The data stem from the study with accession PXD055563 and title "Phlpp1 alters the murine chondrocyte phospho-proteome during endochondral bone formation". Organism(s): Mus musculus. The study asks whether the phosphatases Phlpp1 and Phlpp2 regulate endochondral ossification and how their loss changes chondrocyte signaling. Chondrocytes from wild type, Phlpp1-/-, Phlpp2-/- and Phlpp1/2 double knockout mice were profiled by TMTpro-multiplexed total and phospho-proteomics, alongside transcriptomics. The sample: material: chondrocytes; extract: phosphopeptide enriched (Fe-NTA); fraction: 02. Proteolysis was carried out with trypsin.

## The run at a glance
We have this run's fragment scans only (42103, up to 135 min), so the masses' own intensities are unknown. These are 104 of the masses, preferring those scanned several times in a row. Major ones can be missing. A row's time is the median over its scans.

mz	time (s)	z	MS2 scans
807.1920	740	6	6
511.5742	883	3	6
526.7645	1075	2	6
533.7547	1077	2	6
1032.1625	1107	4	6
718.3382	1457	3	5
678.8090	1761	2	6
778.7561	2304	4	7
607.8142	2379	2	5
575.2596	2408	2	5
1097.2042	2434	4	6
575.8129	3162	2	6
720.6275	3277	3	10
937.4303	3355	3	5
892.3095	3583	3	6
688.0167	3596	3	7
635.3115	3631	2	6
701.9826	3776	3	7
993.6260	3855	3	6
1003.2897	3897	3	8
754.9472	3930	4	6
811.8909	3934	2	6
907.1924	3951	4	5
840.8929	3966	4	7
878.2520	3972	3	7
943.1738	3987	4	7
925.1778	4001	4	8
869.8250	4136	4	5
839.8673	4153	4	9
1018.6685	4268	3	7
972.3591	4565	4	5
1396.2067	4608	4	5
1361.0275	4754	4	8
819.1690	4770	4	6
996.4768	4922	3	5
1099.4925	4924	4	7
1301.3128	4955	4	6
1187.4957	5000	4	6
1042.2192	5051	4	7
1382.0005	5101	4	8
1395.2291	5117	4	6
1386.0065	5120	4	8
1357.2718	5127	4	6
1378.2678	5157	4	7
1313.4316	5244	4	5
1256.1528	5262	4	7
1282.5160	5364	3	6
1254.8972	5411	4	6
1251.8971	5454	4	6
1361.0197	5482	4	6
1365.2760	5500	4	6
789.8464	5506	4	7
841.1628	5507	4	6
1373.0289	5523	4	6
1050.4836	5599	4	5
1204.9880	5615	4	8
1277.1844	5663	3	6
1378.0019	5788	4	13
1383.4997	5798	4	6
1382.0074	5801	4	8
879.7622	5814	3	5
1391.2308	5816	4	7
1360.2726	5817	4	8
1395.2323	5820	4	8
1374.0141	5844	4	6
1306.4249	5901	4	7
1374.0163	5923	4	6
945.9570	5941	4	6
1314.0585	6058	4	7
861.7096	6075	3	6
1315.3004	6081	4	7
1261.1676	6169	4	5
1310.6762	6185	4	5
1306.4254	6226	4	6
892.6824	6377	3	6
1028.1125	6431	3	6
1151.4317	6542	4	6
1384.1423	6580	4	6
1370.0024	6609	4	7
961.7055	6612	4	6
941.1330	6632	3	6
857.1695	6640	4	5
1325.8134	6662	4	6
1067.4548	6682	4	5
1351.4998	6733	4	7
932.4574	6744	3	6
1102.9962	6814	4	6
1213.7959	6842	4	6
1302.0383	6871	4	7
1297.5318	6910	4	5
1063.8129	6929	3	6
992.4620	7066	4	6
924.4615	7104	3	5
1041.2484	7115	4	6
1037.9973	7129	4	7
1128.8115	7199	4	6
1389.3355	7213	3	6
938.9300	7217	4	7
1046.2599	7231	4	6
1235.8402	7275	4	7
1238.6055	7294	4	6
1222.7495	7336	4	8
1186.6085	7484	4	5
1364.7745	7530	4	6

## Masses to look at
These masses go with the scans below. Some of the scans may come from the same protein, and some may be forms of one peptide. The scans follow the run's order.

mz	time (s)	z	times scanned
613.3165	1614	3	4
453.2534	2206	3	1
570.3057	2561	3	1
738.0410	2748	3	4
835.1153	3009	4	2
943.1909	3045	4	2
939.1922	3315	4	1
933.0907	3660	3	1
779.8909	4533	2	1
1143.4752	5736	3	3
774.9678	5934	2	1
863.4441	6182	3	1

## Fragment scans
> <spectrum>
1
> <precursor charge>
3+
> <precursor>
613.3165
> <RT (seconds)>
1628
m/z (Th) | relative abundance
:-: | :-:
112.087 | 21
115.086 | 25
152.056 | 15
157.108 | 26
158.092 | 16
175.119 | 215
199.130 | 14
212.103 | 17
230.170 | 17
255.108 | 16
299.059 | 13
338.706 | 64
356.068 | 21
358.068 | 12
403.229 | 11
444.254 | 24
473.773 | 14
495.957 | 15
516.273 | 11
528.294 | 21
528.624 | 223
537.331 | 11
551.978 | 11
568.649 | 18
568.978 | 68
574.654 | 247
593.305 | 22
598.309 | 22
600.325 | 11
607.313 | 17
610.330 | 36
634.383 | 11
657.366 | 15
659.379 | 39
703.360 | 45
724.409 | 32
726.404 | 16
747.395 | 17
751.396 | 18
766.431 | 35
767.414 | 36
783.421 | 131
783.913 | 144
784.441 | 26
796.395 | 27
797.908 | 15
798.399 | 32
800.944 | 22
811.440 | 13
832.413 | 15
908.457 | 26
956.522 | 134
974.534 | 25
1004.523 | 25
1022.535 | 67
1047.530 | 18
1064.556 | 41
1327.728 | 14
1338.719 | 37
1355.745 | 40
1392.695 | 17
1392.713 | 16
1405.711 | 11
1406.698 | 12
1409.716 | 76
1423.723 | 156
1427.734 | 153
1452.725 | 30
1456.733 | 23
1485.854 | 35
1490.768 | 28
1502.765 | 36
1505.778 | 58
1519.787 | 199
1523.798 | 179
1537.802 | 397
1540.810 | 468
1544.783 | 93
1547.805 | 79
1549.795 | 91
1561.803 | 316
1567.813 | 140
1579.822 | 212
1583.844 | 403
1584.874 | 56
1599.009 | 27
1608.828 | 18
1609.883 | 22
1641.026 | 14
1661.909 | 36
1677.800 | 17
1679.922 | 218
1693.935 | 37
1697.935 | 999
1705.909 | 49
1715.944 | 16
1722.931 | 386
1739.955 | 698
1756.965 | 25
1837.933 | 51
Leading candidate: [+304.2071]-GTGRPNS[+79.9663]PQRLDR 0.90
From: CD2 antigen cytoplasmic tail-binding protein 2 (Cd2bp2, Q9CWK3)
Annotated peaks: [(175.119, "y1"), (403.229, "y3"), (784.441, "y6"), (338.706, "b4^2"), (444.254, "b6^2"), (832.413, "b12^2"), (157.108, "y1-H2O"), (158.092, "y1-NH3"), (766.431, "y6-H2O"), (767.414, "y6-NH3"), (1064.556, "y9-H3PO4"), (659.379, "b4-NH3"), (956.522, "b7-H3PO4"), (783.421, "b12-H3PO4^2"), (607.313, "precursor-H2O^3"), (1837.933, "precursor"), (112.087, "imm(R-NH3)")]

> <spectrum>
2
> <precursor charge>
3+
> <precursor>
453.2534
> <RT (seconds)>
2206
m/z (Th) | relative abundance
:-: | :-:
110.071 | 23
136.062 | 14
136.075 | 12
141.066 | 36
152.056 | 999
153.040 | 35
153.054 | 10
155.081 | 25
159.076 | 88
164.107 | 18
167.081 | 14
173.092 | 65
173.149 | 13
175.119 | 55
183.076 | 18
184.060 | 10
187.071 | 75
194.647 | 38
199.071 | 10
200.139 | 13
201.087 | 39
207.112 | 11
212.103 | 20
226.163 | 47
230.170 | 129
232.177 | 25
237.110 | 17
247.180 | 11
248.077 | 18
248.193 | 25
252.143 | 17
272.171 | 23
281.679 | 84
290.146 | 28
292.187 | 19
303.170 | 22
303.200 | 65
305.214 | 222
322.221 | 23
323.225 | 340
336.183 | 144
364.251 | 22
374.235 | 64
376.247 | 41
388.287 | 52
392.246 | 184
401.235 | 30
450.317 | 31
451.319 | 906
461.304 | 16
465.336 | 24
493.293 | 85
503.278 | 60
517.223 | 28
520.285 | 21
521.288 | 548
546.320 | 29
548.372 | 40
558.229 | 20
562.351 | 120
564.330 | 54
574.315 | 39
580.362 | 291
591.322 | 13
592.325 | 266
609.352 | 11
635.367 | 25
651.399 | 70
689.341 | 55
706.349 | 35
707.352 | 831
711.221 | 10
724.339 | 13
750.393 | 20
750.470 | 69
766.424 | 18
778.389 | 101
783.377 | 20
Leading candidate: [+304.2071]-SEADAEK[+304.2071] 0.98
From: Nucleolin (Ncl, P09405)
Annotated peaks: [(451.319, "y1"), (226.163, "y1^2"), (580.362, "y2"), (651.399, "y3"), (766.424, "y4"), (392.246, "b1"), (521.288, "b2"), (592.325, "b3"), (707.352, "b4"), (778.389, "b5"), (562.351, "y2-H2O"), (281.679, "y2-H2O^2"), (503.278, "b2-H2O"), (574.315, "b3-H2O"), (689.341, "b4-H2O"), (364.251, "a1"), (493.293, "a2"), (564.330, "a3"), (750.393, "a5"), (159.076, "int(AD-CO)"), (173.092, "int(EA-CO)"), (183.076, "int(EA-H2O)"), (187.071, "int(AD)"), (201.087, "int(EA)"), (305.214, "tag ion")]

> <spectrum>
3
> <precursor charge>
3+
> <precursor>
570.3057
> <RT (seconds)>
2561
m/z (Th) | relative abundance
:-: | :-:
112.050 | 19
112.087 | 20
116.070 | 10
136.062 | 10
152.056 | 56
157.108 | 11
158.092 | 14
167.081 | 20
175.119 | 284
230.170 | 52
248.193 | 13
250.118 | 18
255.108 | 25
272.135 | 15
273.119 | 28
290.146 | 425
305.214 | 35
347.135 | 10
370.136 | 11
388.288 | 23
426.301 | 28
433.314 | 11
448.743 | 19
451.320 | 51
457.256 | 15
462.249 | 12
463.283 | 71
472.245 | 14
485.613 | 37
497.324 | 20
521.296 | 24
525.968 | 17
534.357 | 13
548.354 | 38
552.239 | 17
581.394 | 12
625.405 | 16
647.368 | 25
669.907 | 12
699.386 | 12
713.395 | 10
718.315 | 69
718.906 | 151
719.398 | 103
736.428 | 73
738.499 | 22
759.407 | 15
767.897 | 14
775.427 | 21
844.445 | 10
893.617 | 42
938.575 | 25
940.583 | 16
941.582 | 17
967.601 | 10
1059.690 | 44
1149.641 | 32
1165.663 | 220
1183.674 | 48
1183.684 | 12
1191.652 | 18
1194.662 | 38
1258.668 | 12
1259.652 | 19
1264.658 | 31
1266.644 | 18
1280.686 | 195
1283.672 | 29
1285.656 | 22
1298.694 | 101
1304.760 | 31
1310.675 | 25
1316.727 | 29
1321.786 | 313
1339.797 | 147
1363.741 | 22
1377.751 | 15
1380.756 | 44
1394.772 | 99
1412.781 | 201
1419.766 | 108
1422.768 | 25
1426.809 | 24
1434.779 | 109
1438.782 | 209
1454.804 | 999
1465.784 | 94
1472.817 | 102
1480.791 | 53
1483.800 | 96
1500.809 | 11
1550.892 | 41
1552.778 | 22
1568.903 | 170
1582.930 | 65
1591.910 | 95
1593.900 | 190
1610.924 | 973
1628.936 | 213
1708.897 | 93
Leading candidate: [+304.2071]-K[+304.2071]RPS[+79.9663]FDDR 0.99
From: Transcription elongation factor SPT6 (Supt6h, Q62383)
Annotated peaks: [(175.119, "y1"), (290.146, "y2"), (552.239, "y4"), (893.617, "b2"), (1419.766, "b6"), (767.897, "b7^2"), (157.108, "y1-H2O"), (158.092, "y1-NH3"), (272.135, "y2-H2O"), (273.119, "y2-NH3"), (718.315, "y6-H3PO4"), (1059.690, "b4-H3PO4"), (1321.786, "b6-H3PO4"), (718.906, "b7-H3PO4^2"), (1708.897, "precursor"), (112.087, "imm(R-NH3)"), (305.214, "tag ion")]

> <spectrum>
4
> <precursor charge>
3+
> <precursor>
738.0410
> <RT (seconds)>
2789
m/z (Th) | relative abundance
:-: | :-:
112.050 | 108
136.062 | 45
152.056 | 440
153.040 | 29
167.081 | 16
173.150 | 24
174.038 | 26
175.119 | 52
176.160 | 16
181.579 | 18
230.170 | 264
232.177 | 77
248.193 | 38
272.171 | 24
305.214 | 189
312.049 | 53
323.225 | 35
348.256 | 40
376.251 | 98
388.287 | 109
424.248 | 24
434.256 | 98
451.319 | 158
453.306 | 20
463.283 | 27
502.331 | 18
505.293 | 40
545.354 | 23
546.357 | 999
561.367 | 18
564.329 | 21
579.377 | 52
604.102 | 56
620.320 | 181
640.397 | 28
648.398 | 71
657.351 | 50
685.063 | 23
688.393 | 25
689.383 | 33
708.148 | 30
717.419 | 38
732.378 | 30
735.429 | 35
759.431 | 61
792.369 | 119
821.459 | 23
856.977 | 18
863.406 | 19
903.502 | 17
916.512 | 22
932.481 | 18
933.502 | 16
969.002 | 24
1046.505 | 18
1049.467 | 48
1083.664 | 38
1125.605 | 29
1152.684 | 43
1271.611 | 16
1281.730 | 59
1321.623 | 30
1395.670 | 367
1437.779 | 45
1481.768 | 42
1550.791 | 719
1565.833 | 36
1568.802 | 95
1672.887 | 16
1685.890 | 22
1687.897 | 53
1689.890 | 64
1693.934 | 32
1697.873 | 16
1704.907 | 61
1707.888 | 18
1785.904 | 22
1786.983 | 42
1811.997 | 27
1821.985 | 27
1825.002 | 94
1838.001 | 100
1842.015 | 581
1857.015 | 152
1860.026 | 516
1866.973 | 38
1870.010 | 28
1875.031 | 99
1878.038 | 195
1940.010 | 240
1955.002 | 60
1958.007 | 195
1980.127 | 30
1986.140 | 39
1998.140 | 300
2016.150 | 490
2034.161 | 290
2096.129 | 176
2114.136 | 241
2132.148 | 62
Leading candidate: [+304.2071]-ASTSK[+304.2071]S[+79.9663]ESS[+79.9663]QK[+304.2071] 0.65 or [+304.2071]-ASTSK[+304.2071]S[+79.9663]ES[+79.9663]SQK[+304.2071] 0.15 or another sequence or form 0.20
The site of the modification is ambiguous.
From: Small ribosomal subunit protein eS6 (Rps6, P62754)
Annotated peaks (first sequence): [(451.319, "y1"), (579.377, "y2"), (376.251, "b1"), (463.283, "b2"), (564.329, "b3"), (1083.664, "b5"), (561.367, "y2-H2O"), (648.398, "y3-H3PO4"), (735.429, "y4-H3PO4"), (1152.684, "b6-H3PO4"), (1281.730, "b7-H3PO4"), (348.256, "a1"), (305.214, "tag ion")]

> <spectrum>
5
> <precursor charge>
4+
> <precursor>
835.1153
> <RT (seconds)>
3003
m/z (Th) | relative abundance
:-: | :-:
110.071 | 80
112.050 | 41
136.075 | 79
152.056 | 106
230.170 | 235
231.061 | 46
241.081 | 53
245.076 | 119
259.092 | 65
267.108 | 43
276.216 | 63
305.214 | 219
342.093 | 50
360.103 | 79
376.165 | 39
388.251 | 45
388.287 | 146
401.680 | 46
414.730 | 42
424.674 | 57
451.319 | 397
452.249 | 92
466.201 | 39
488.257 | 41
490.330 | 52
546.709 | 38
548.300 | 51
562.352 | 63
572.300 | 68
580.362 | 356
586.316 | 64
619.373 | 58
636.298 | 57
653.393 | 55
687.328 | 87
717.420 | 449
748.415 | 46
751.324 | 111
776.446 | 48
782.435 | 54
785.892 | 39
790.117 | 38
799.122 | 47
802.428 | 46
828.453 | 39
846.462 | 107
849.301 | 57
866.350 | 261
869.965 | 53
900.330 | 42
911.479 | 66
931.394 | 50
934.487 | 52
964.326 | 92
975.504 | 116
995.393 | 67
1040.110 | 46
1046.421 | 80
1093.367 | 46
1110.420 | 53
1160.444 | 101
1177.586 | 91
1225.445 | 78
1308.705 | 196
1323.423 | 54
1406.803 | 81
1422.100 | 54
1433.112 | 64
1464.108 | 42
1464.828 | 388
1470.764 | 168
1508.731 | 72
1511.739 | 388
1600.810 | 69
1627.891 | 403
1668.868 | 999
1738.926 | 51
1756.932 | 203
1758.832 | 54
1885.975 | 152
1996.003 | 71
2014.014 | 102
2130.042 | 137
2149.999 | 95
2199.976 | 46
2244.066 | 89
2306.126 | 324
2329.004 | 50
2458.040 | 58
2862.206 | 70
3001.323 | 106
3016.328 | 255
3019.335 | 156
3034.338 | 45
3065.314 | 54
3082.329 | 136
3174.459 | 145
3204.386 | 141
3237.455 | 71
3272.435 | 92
Leading candidate: [+304.2071]-M[+15.9949]S[+79.9663]DDDEDDEEEYGK[+304.2071]EEHEK[+304.2071] 0.99
From: Transcription elongation factor SPT6 (Supt6h, Q62383)
Annotated peaks: [(451.319, "y1"), (580.362, "y2"), (717.420, "y3"), (846.462, "y4"), (975.504, "y5"), (488.257, "y5^2"), (1464.828, "y7"), (1627.891, "y8"), (1756.932, "y9"), (586.316, "y9^3"), (1885.975, "y10"), (2130.042, "y12"), (452.249, "b1"), (849.301, "b4"), (964.326, "b5"), (1093.367, "b6"), (1323.423, "b8"), (562.352, "y2-H2O"), (828.453, "y4-H2O"), (414.730, "y4-H2O^2"), (1738.926, "y9-H2O"), (869.965, "y9-H2O^2"), (934.487, "y10-H2O^2"), (636.298, "b3-H3PO4"), (751.324, "b4-H3PO4"), (866.350, "b5-H3PO4"), (900.330, "b5-CH4SO"), (995.393, "b6-H3PO4"), (1110.420, "b7-H3PO4"), (1225.445, "b8-H3PO4"), (342.093, "int(DDE-H2O)"), (360.103, "int(DDE)"), (619.373, "int(GK[+304.2071]E)"), (653.393, "int(YGK[+304.2071])"), (748.415, "int(GK[+304.2071]EE)"), (782.435, "int(EYGK[+304.2071])"), (110.071, "imm(H)"), (136.075, "imm(Y)"), (305.214, "tag ion")]

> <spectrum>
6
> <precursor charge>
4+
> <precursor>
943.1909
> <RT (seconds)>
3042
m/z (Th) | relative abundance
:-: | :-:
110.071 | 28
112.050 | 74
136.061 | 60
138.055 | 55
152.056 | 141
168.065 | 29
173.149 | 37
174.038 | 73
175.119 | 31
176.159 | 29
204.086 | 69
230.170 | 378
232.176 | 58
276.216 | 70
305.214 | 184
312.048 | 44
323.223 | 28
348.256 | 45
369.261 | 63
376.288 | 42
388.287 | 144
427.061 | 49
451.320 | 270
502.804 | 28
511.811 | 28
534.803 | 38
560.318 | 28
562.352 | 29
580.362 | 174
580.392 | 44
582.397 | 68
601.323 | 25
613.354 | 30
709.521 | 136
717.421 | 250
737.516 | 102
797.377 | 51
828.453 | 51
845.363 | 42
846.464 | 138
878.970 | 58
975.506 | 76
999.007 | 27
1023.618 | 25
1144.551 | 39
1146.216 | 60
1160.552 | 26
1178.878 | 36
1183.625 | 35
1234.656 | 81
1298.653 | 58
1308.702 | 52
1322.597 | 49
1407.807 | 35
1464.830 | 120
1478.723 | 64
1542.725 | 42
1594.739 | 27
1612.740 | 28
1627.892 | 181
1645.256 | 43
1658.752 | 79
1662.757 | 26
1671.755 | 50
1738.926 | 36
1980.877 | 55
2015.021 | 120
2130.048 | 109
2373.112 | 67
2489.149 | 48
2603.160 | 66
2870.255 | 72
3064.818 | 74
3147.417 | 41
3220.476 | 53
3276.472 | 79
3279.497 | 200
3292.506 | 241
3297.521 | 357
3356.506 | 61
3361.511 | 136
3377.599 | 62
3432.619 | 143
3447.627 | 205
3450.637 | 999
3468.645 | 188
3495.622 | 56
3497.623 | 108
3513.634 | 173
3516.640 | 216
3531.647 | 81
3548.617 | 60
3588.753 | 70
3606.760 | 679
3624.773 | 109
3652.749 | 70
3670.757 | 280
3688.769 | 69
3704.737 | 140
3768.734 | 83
Against scan 5, this peptide measures about 432.30 Da heavier. The peaks in common include that scan's y1, y2, y3, y4, y5, y7, y8 and y12.
Leading candidate: [+304.2071]-K[+304.2071]M[+15.9949]S[+79.9663]DDDEDDEEEYGK[+304.2071]EEHEK[+304.2071] 0.99
From: Transcription elongation factor SPT6 (Supt6h, Q62383)
Annotated peaks: [(451.320, "y1"), (580.362, "y2"), (717.421, "y3"), (846.464, "y4"), (975.506, "y5"), (1407.807, "y6"), (1464.830, "y7"), (1627.892, "y8"), (878.970, "y9^2"), (2015.021, "y11"), (2130.048, "y12"), (2489.149, "y15"), (737.516, "b1"), (369.261, "b1^2"), (562.352, "y2-H2O"), (828.453, "y4-H2O"), (1738.926, "y9-H2O"), (999.007, "y11-H2O^2"), (534.803, "b4-H3PO4^2"), (1183.625, "b5-H3PO4"), (1298.653, "b6-H3PO4"), (1542.725, "b8-H3PO4"), (709.521, "a1"), (110.071, "imm(H)"), (305.214, "tag ion")]

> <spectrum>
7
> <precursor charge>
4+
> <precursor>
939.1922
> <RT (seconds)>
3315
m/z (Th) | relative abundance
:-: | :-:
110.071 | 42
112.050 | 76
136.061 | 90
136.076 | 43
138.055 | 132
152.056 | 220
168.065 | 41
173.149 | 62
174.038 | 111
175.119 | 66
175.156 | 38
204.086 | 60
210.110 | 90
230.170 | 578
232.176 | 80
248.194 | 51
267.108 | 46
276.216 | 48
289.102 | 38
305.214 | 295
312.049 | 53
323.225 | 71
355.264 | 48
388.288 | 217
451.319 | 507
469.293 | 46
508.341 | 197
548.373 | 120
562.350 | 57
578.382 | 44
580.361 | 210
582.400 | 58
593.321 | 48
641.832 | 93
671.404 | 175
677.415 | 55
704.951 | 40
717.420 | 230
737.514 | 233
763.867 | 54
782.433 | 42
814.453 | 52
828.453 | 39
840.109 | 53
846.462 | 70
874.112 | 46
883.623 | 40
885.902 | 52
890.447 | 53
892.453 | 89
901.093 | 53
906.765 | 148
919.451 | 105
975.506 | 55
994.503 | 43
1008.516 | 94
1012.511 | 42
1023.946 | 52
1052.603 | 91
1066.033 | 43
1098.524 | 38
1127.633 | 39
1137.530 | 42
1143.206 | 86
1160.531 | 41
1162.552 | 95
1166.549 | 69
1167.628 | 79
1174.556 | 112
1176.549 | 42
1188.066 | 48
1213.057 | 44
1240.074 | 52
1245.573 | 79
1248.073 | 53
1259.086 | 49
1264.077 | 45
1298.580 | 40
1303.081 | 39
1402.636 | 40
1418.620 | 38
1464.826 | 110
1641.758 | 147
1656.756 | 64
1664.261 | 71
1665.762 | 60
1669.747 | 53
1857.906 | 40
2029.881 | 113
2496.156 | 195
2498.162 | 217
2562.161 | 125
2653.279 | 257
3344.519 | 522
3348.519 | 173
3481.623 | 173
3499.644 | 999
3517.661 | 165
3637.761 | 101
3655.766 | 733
Relative to scan 6, this peptide measures about 15.99 Da lighter. The peaks in common include scan 6's b1, y1, y2, y3, y4, y5 and y7.
Leading candidate: [+304.2071]-K[+304.2071]MS[+79.9663]DDDEDDEEEYGK[+304.2071]EEHEK[+304.2071] 0.99
From: Transcription elongation factor SPT6 (Supt6h, Q62383)
Annotated peaks: [(451.319, "y1"), (580.361, "y2"), (717.420, "y3"), (846.462, "y4"), (975.506, "y5"), (1464.826, "y7"), (814.453, "y8^2"), (737.514, "b1"), (562.350, "y2-H2O"), (828.453, "y4-H2O"), (469.293, "b3-H3PO4^2"), (1052.603, "b4-H3PO4"), (1167.628, "b5-H3PO4"), (641.832, "b6-H3PO4^2"), (763.867, "b8-H3PO4^2"), (1641.758, "b9-H3PO4"), (885.902, "b10-H3PO4^2"), (110.071, "imm(H)"), (136.076, "imm(Y)"), (305.214, "tag ion")]

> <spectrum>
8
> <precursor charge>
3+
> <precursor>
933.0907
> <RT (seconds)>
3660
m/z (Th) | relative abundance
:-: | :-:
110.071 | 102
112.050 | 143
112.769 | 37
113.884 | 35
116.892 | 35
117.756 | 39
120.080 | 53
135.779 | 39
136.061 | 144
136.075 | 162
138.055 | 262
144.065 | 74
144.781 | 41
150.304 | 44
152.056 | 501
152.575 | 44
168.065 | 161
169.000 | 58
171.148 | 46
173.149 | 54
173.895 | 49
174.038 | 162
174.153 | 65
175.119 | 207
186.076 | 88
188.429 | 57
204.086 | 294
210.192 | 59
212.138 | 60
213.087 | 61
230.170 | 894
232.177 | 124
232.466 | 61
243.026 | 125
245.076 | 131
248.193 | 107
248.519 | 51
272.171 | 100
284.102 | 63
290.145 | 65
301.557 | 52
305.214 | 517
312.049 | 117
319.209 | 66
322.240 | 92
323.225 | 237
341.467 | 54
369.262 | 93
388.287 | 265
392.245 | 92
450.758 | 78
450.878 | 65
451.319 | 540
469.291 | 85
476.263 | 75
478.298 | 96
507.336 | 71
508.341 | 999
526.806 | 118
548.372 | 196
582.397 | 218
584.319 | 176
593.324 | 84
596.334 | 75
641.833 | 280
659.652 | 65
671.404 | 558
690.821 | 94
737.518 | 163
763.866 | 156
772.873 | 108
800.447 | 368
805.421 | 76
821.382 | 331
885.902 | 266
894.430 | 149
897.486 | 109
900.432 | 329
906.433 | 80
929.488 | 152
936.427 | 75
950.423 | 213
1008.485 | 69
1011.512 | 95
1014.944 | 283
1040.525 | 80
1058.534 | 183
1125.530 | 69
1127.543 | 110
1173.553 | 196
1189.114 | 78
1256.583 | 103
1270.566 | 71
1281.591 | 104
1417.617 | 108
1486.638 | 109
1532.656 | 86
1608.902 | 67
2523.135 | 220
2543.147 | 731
Compared with scan 7, this peptide measures about 956.49 Da lighter. Shared peaks include scan 7's b1 and y1. Shifted by that mass: scan 7's y7 to 508.341 (y2 here).
Leading candidate: [+304.2071]-K[+304.2071]MS[+79.9663]DDDEDDEEEYGK[+304.2071] 0.99
From: Transcription elongation factor SPT6 (Supt6h, Q62383)
Annotated peaks: [(451.319, "y1"), (508.341, "y2"), (671.404, "y3"), (800.447, "y4"), (929.488, "y5"), (1058.534, "y6"), (1173.553, "y7"), (1417.617, "y9"), (1532.656, "y10"), (737.518, "b1"), (369.262, "b1^2"), (690.821, "b6^2"), (1040.525, "y6-H2O"), (1270.566, "y8-H2O"), (469.291, "b3-H3PO4^2"), (526.806, "b4-H3PO4^2"), (584.319, "b5-H3PO4^2"), (641.833, "b6-H3PO4^2"), (763.866, "b8-H3PO4^2"), (821.382, "b9-H3PO4^2"), (885.902, "b10-H3PO4^2"), (950.423, "b11-H3PO4^2"), (1014.944, "b12-H3PO4^2"), (900.432, "precursor-H3PO4^3"), (136.075, "imm(Y)"), (305.214, "tag ion")]

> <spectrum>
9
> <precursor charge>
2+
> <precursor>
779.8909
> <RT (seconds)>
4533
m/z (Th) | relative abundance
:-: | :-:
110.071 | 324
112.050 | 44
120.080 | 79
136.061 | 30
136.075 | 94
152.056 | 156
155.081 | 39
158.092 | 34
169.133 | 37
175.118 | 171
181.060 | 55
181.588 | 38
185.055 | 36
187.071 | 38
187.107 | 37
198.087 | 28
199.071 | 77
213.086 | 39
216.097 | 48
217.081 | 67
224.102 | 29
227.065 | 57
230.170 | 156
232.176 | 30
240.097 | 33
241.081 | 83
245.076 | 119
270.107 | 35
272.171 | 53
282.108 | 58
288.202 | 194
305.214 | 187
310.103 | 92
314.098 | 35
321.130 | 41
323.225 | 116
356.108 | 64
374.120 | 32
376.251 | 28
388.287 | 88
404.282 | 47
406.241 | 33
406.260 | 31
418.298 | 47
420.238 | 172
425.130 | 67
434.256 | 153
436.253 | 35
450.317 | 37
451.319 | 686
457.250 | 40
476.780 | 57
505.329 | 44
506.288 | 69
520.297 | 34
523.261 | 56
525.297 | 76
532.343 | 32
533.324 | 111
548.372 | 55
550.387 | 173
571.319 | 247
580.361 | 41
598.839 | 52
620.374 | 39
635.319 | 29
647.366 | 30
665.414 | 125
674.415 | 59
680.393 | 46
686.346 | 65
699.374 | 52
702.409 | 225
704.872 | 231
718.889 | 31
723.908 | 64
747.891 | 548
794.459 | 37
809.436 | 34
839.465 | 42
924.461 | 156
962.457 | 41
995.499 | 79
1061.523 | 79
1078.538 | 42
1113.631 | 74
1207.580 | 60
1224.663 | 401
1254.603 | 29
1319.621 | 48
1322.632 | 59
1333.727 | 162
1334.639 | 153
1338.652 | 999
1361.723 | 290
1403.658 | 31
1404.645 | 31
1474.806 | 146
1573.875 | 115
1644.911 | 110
Leading candidate: [+304.2071]-EVFEDAM[+15.9949]EIR 0.90
From: Nucleolin (Ncl, P09405)
Annotated peaks: [(175.118, "y1"), (288.202, "y2"), (635.319, "y5"), (434.256, "b1"), (533.324, "b2"), (680.393, "b3"), (809.436, "b4"), (924.461, "b5"), (995.499, "b6"), (158.092, "y1-NH3"), (571.319, "y5-CH4SO"), (686.346, "y6-CH4SO"), (962.457, "y8-CH4SO"), (1061.523, "y9-CH4SO"), (1078.538, "b7-CH4SO"), (1207.580, "b8-CH4SO"), (406.260, "a1"), (505.329, "a2"), (747.891, "precursor-CH4SO^2"), (120.080, "imm(F)"), (305.214, "tag ion")]

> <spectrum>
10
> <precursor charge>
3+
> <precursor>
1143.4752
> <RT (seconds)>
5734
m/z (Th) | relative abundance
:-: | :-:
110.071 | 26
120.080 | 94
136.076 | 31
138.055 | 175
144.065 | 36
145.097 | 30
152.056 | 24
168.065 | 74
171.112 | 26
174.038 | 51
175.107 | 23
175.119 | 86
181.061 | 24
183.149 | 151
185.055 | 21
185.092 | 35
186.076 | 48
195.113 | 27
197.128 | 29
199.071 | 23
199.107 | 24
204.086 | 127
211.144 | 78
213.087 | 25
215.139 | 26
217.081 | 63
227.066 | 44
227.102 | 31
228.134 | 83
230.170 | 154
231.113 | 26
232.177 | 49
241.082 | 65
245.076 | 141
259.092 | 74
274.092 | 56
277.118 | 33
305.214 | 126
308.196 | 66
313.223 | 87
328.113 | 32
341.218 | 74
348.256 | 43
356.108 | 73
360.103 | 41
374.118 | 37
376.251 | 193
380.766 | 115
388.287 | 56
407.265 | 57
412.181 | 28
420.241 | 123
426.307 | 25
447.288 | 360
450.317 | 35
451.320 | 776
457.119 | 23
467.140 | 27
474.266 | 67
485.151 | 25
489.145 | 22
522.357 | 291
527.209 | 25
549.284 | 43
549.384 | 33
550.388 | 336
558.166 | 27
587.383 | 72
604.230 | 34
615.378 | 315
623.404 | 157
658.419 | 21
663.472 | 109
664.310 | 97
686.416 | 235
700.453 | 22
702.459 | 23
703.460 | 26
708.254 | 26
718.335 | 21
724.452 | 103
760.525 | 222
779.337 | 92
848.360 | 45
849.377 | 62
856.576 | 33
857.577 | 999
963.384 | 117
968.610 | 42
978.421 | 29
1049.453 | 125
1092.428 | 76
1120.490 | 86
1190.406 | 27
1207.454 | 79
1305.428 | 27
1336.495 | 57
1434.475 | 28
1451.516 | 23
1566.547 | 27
Leading candidate: [+304.2071]-DEDDS[+79.9663]DEDEDDEEEDEFEPPIVK[+304.2071] 0.99
From: Nucleolin (Ncl, P09405)
Annotated peaks: [(451.320, "y1"), (550.388, "y2"), (663.472, "y3"), (760.525, "y4"), (380.766, "y4^2"), (857.577, "y5"), (420.241, "b1"), (549.284, "b2"), (664.310, "b3"), (779.337, "b4"), (1190.406, "b7"), (1305.428, "b8"), (1434.475, "b9"), (968.610, "y6-H2O"), (848.360, "b5-H3PO4"), (963.384, "b6-H3PO4"), (1092.428, "b7-H3PO4"), (1207.454, "b8-H3PO4"), (1336.495, "b9-H3PO4"), (1451.516, "b10-H3PO4"), (1566.547, "b11-H3PO4"), (183.149, "int(PI-CO)"), (195.113, "int(PP)"), (199.107, "int(EP-CO)"), (211.144, "int(PI)"), (217.081, "int(ED-CO)"), (227.066, "int(ED-H2O)"), (227.102, "int(EP)"), (241.082, "int(EE-H2O)"), (245.076, "int(ED)"), (259.092, "int(EE)"), (277.118, "int(EF)"), (308.196, "int(PPI)"), (356.108, "int(EDE-H2O)"), (360.103, "int(EDD)"), (374.118, "int(EDE)"), (407.265, "int(PPIV)"), (489.145, "int(DEDE)"), (120.080, "imm(F)"), (305.214, "tag ion")]

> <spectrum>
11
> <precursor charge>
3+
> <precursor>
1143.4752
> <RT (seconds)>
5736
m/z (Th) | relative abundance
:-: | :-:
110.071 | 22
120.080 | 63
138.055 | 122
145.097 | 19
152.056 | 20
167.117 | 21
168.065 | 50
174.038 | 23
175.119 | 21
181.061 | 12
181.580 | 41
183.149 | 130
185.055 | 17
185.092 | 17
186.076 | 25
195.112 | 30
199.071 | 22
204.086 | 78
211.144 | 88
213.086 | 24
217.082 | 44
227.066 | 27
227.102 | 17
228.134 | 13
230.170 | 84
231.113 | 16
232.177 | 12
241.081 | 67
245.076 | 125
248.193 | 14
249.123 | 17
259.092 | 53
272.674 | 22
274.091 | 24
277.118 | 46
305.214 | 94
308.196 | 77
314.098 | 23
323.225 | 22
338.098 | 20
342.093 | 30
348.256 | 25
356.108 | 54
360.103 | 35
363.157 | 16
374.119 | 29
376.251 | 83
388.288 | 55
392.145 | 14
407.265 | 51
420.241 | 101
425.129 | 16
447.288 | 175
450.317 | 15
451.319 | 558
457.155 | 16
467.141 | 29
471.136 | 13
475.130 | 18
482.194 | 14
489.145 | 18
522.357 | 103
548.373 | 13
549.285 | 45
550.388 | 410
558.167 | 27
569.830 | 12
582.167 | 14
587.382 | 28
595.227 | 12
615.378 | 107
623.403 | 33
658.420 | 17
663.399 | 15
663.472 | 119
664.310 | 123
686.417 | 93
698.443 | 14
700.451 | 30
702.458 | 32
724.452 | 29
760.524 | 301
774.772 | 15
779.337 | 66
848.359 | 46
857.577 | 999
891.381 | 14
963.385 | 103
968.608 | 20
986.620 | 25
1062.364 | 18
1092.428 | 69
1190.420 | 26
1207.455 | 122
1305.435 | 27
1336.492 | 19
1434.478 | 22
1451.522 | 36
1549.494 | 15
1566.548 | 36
The same precursor as scan 10 and at about the same time. The peaks in common include scan 10's b4, b8, b9, y1, y2, y3, y4 and y5.
Leading candidate: [+304.2071]-DEDDS[+79.9663]DEDEDDEEEDEFEPPIVK[+304.2071] 0.99
From: Nucleolin (Ncl, P09405)
Annotated peaks: [(451.319, "y1"), (550.388, "y2"), (663.472, "y3"), (760.524, "y4"), (857.577, "y5"), (986.620, "y6"), (420.241, "b1"), (549.285, "b2"), (664.310, "b3"), (779.337, "b4"), (1305.435, "b8"), (1434.478, "b9"), (1549.494, "b10"), (968.608, "y6-H2O"), (848.359, "b5-H3PO4"), (963.385, "b6-H3PO4"), (1092.428, "b7-H3PO4"), (1207.455, "b8-H3PO4"), (1336.492, "b9-H3PO4"), (1451.522, "b10-H3PO4"), (1566.548, "b11-H3PO4"), (167.117, "int(PP-CO)"), (183.149, "int(PI-CO)"), (195.112, "int(PP)"), (211.144, "int(PI)"), (217.082, "int(ED-CO)"), (227.066, "int(ED-H2O)"), (227.102, "int(EP)"), (241.081, "int(EE-H2O)"), (245.076, "int(ED)"), (249.123, "int(EF-CO)"), (259.092, "int(EE)"), (277.118, "int(EF)"), (308.196, "int(PPI)"), (342.093, "int(EDD-H2O)"), (356.108, "int(EDE-H2O)"), (360.103, "int(EDD)"), (374.119, "int(EDE)"), (392.145, "int(DEF)"), (407.265, "int(PPIV)"), (475.130, "int(DEDD)"), (489.145, "int(DEDE)"), (120.080, "imm(F)"), (305.214, "tag ion")]

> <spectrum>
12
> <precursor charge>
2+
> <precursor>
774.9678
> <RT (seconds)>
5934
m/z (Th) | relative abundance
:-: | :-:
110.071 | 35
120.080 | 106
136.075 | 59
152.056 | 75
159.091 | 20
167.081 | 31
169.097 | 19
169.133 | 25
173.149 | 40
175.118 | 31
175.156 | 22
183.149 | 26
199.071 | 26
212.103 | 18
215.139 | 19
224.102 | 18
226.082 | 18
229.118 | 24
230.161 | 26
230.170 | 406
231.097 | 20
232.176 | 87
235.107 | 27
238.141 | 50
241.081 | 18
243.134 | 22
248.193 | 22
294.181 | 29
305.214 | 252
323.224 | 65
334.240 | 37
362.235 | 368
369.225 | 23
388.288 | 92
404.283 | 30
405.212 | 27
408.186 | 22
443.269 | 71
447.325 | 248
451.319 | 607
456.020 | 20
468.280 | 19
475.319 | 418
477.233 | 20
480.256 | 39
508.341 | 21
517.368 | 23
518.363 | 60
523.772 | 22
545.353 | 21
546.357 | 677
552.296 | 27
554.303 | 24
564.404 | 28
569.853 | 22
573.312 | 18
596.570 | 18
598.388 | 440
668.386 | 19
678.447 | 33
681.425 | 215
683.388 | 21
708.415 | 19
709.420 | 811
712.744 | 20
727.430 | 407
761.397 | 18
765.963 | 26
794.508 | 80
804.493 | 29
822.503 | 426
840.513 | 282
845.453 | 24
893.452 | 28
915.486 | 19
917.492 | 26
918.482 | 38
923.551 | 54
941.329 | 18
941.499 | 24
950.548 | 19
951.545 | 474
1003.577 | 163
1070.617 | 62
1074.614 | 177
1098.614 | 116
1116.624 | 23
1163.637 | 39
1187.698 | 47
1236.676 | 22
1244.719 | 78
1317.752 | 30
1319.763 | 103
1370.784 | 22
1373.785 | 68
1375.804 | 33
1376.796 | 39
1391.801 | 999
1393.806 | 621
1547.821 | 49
Leading candidate: [+304.2071]-GIAYIEFK[+304.2071] 0.99
From: Nucleolin (Ncl, P09405)
Annotated peaks: [(451.319, "y1"), (598.388, "y2"), (727.430, "y3"), (840.513, "y4"), (1003.577, "y5"), (1074.614, "y6"), (1187.698, "y7"), (362.235, "b1"), (475.319, "b2"), (546.357, "b3"), (709.420, "b4"), (822.503, "b5"), (951.545, "b6"), (1098.614, "b7"), (804.493, "b5-H2O"), (334.240, "a1"), (447.325, "a2"), (518.363, "a3"), (681.425, "a4"), (794.508, "a5"), (923.551, "a6"), (1070.617, "a7"), (765.963, "precursor-H2O^2"), (215.139, "int(IE-CO)"), (235.107, "int(AY)"), (243.134, "int(IE)"), (477.233, "int(AYIE)"), (120.080, "imm(F)"), (136.075, "imm(Y)"), (305.214, "tag ion")]

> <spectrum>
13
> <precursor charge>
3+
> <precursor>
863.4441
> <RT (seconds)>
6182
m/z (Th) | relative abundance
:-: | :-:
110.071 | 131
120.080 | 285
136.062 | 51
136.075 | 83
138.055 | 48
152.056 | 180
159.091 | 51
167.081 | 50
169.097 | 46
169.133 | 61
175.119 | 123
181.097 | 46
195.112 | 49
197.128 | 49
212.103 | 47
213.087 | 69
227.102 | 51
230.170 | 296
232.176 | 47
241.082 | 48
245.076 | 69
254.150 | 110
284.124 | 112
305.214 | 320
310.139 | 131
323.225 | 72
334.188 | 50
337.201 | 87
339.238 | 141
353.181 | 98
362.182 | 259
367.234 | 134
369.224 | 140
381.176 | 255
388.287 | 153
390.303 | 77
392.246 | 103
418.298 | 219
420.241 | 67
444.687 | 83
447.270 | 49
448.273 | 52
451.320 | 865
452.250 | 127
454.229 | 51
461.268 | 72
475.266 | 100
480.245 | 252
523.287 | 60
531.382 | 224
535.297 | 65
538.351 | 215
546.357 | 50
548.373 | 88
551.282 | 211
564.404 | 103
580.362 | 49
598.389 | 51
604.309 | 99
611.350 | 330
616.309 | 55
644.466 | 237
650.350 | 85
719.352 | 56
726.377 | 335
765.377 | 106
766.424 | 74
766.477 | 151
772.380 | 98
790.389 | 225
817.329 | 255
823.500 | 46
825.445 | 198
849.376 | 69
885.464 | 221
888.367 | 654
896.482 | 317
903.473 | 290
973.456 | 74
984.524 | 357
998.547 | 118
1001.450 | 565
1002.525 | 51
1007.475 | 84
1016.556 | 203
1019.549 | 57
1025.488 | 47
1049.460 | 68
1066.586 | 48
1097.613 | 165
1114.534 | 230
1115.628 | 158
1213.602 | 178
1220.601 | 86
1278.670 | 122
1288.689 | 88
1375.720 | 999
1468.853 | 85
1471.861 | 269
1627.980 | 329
Leading candidate: [+304.2071]-SS[+79.9663]EEALIVPPDAVAVDC[+57.0215]K[+304.2071] 0.98
From: Integral membrane protein 2B (Itm2b, O89051)
Annotated peaks: [(451.320, "y1"), (611.350, "y2"), (726.377, "y3"), (825.445, "y4"), (896.482, "y5"), (1066.586, "y7"), (1278.670, "y9"), (1375.720, "y10"), (392.246, "b1"), (817.329, "b4"), (888.367, "b5"), (1001.450, "b6"), (1114.534, "b7"), (1213.602, "b8"), (461.268, "b2-H3PO4"), (719.352, "b4-H3PO4"), (790.389, "b5-H3PO4"), (903.473, "b6-H3PO4"), (1016.556, "b7-H3PO4"), (1115.628, "b8-H3PO4"), (973.456, "a6"), (169.133, "int(VP-CO)"), (195.112, "int(PP)"), (197.128, "int(VP)"), (213.087, "int(PD)"), (284.124, "int(PDA)"), (310.139, "int(PPD)"), (381.176, "int(PPDA)"), (454.229, "int(PDAVA)"), (480.245, "int(PPDAV)"), (551.282, "int(PPDAVA)"), (305.214, "tag ion")]

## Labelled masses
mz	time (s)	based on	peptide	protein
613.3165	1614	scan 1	[+304.2071]-GTGRPNS[+79.9663]PQRLDR	Cd2bp2
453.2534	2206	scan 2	[+304.2071]-SEADAEK[+304.2071]	Ncl
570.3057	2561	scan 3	[+304.2071]-K[+304.2071]RPS[+79.9663]FDDR	Supt6h
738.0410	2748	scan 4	[+304.2071]-ASTSK[+304.2071]S[+79.9663]ESS[+79.9663]QK[+304.2071] (site uncertain)	Rps6
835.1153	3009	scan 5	[+304.2071]-M[+15.9949]S[+79.9663]DDDEDDEEEYGK[+304.2071]EEHEK[+304.2071]	Supt6h
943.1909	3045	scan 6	[+304.2071]-K[+304.2071]M[+15.9949]S[+79.9663]DDDEDDEEEYGK[+304.2071]EEHEK[+304.2071]	Supt6h
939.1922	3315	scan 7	[+304.2071]-K[+304.2071]MS[+79.9663]DDDEDDEEEYGK[+304.2071]EEHEK[+304.2071]	Supt6h
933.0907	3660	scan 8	[+304.2071]-K[+304.2071]MS[+79.9663]DDDEDDEEEYGK[+304.2071]	Supt6h
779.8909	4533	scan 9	[+304.2071]-EVFEDAM[+15.9949]EIR	Ncl
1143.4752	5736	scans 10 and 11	[+304.2071]-DEDDS[+79.9663]DEDEDDEEEDEFEPPIVK[+304.2071]	Ncl
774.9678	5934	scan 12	[+304.2071]-GIAYIEFK[+304.2071]	Ncl
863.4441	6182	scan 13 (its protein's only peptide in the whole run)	[+304.2071]-SS[+79.9663]EEALIVPPDAVAVDC[+57.0215]K[+304.2071]	Itm2b (rests on one peptide)

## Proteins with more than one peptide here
- Scans 2, 9, 10, 11 and 12: 4 peptides of Nucleolin (Ncl, P09405). These scans cover residues 153-175, 413-422 and 432-446 of its 707 residues.
- Scans 3, 5, 6, 7 and 8: 4 peptides of Transcription elongation factor SPT6 (Supt6h, Q62383). These scans cover residues 88-95 and 123-142 of its 1726 residues.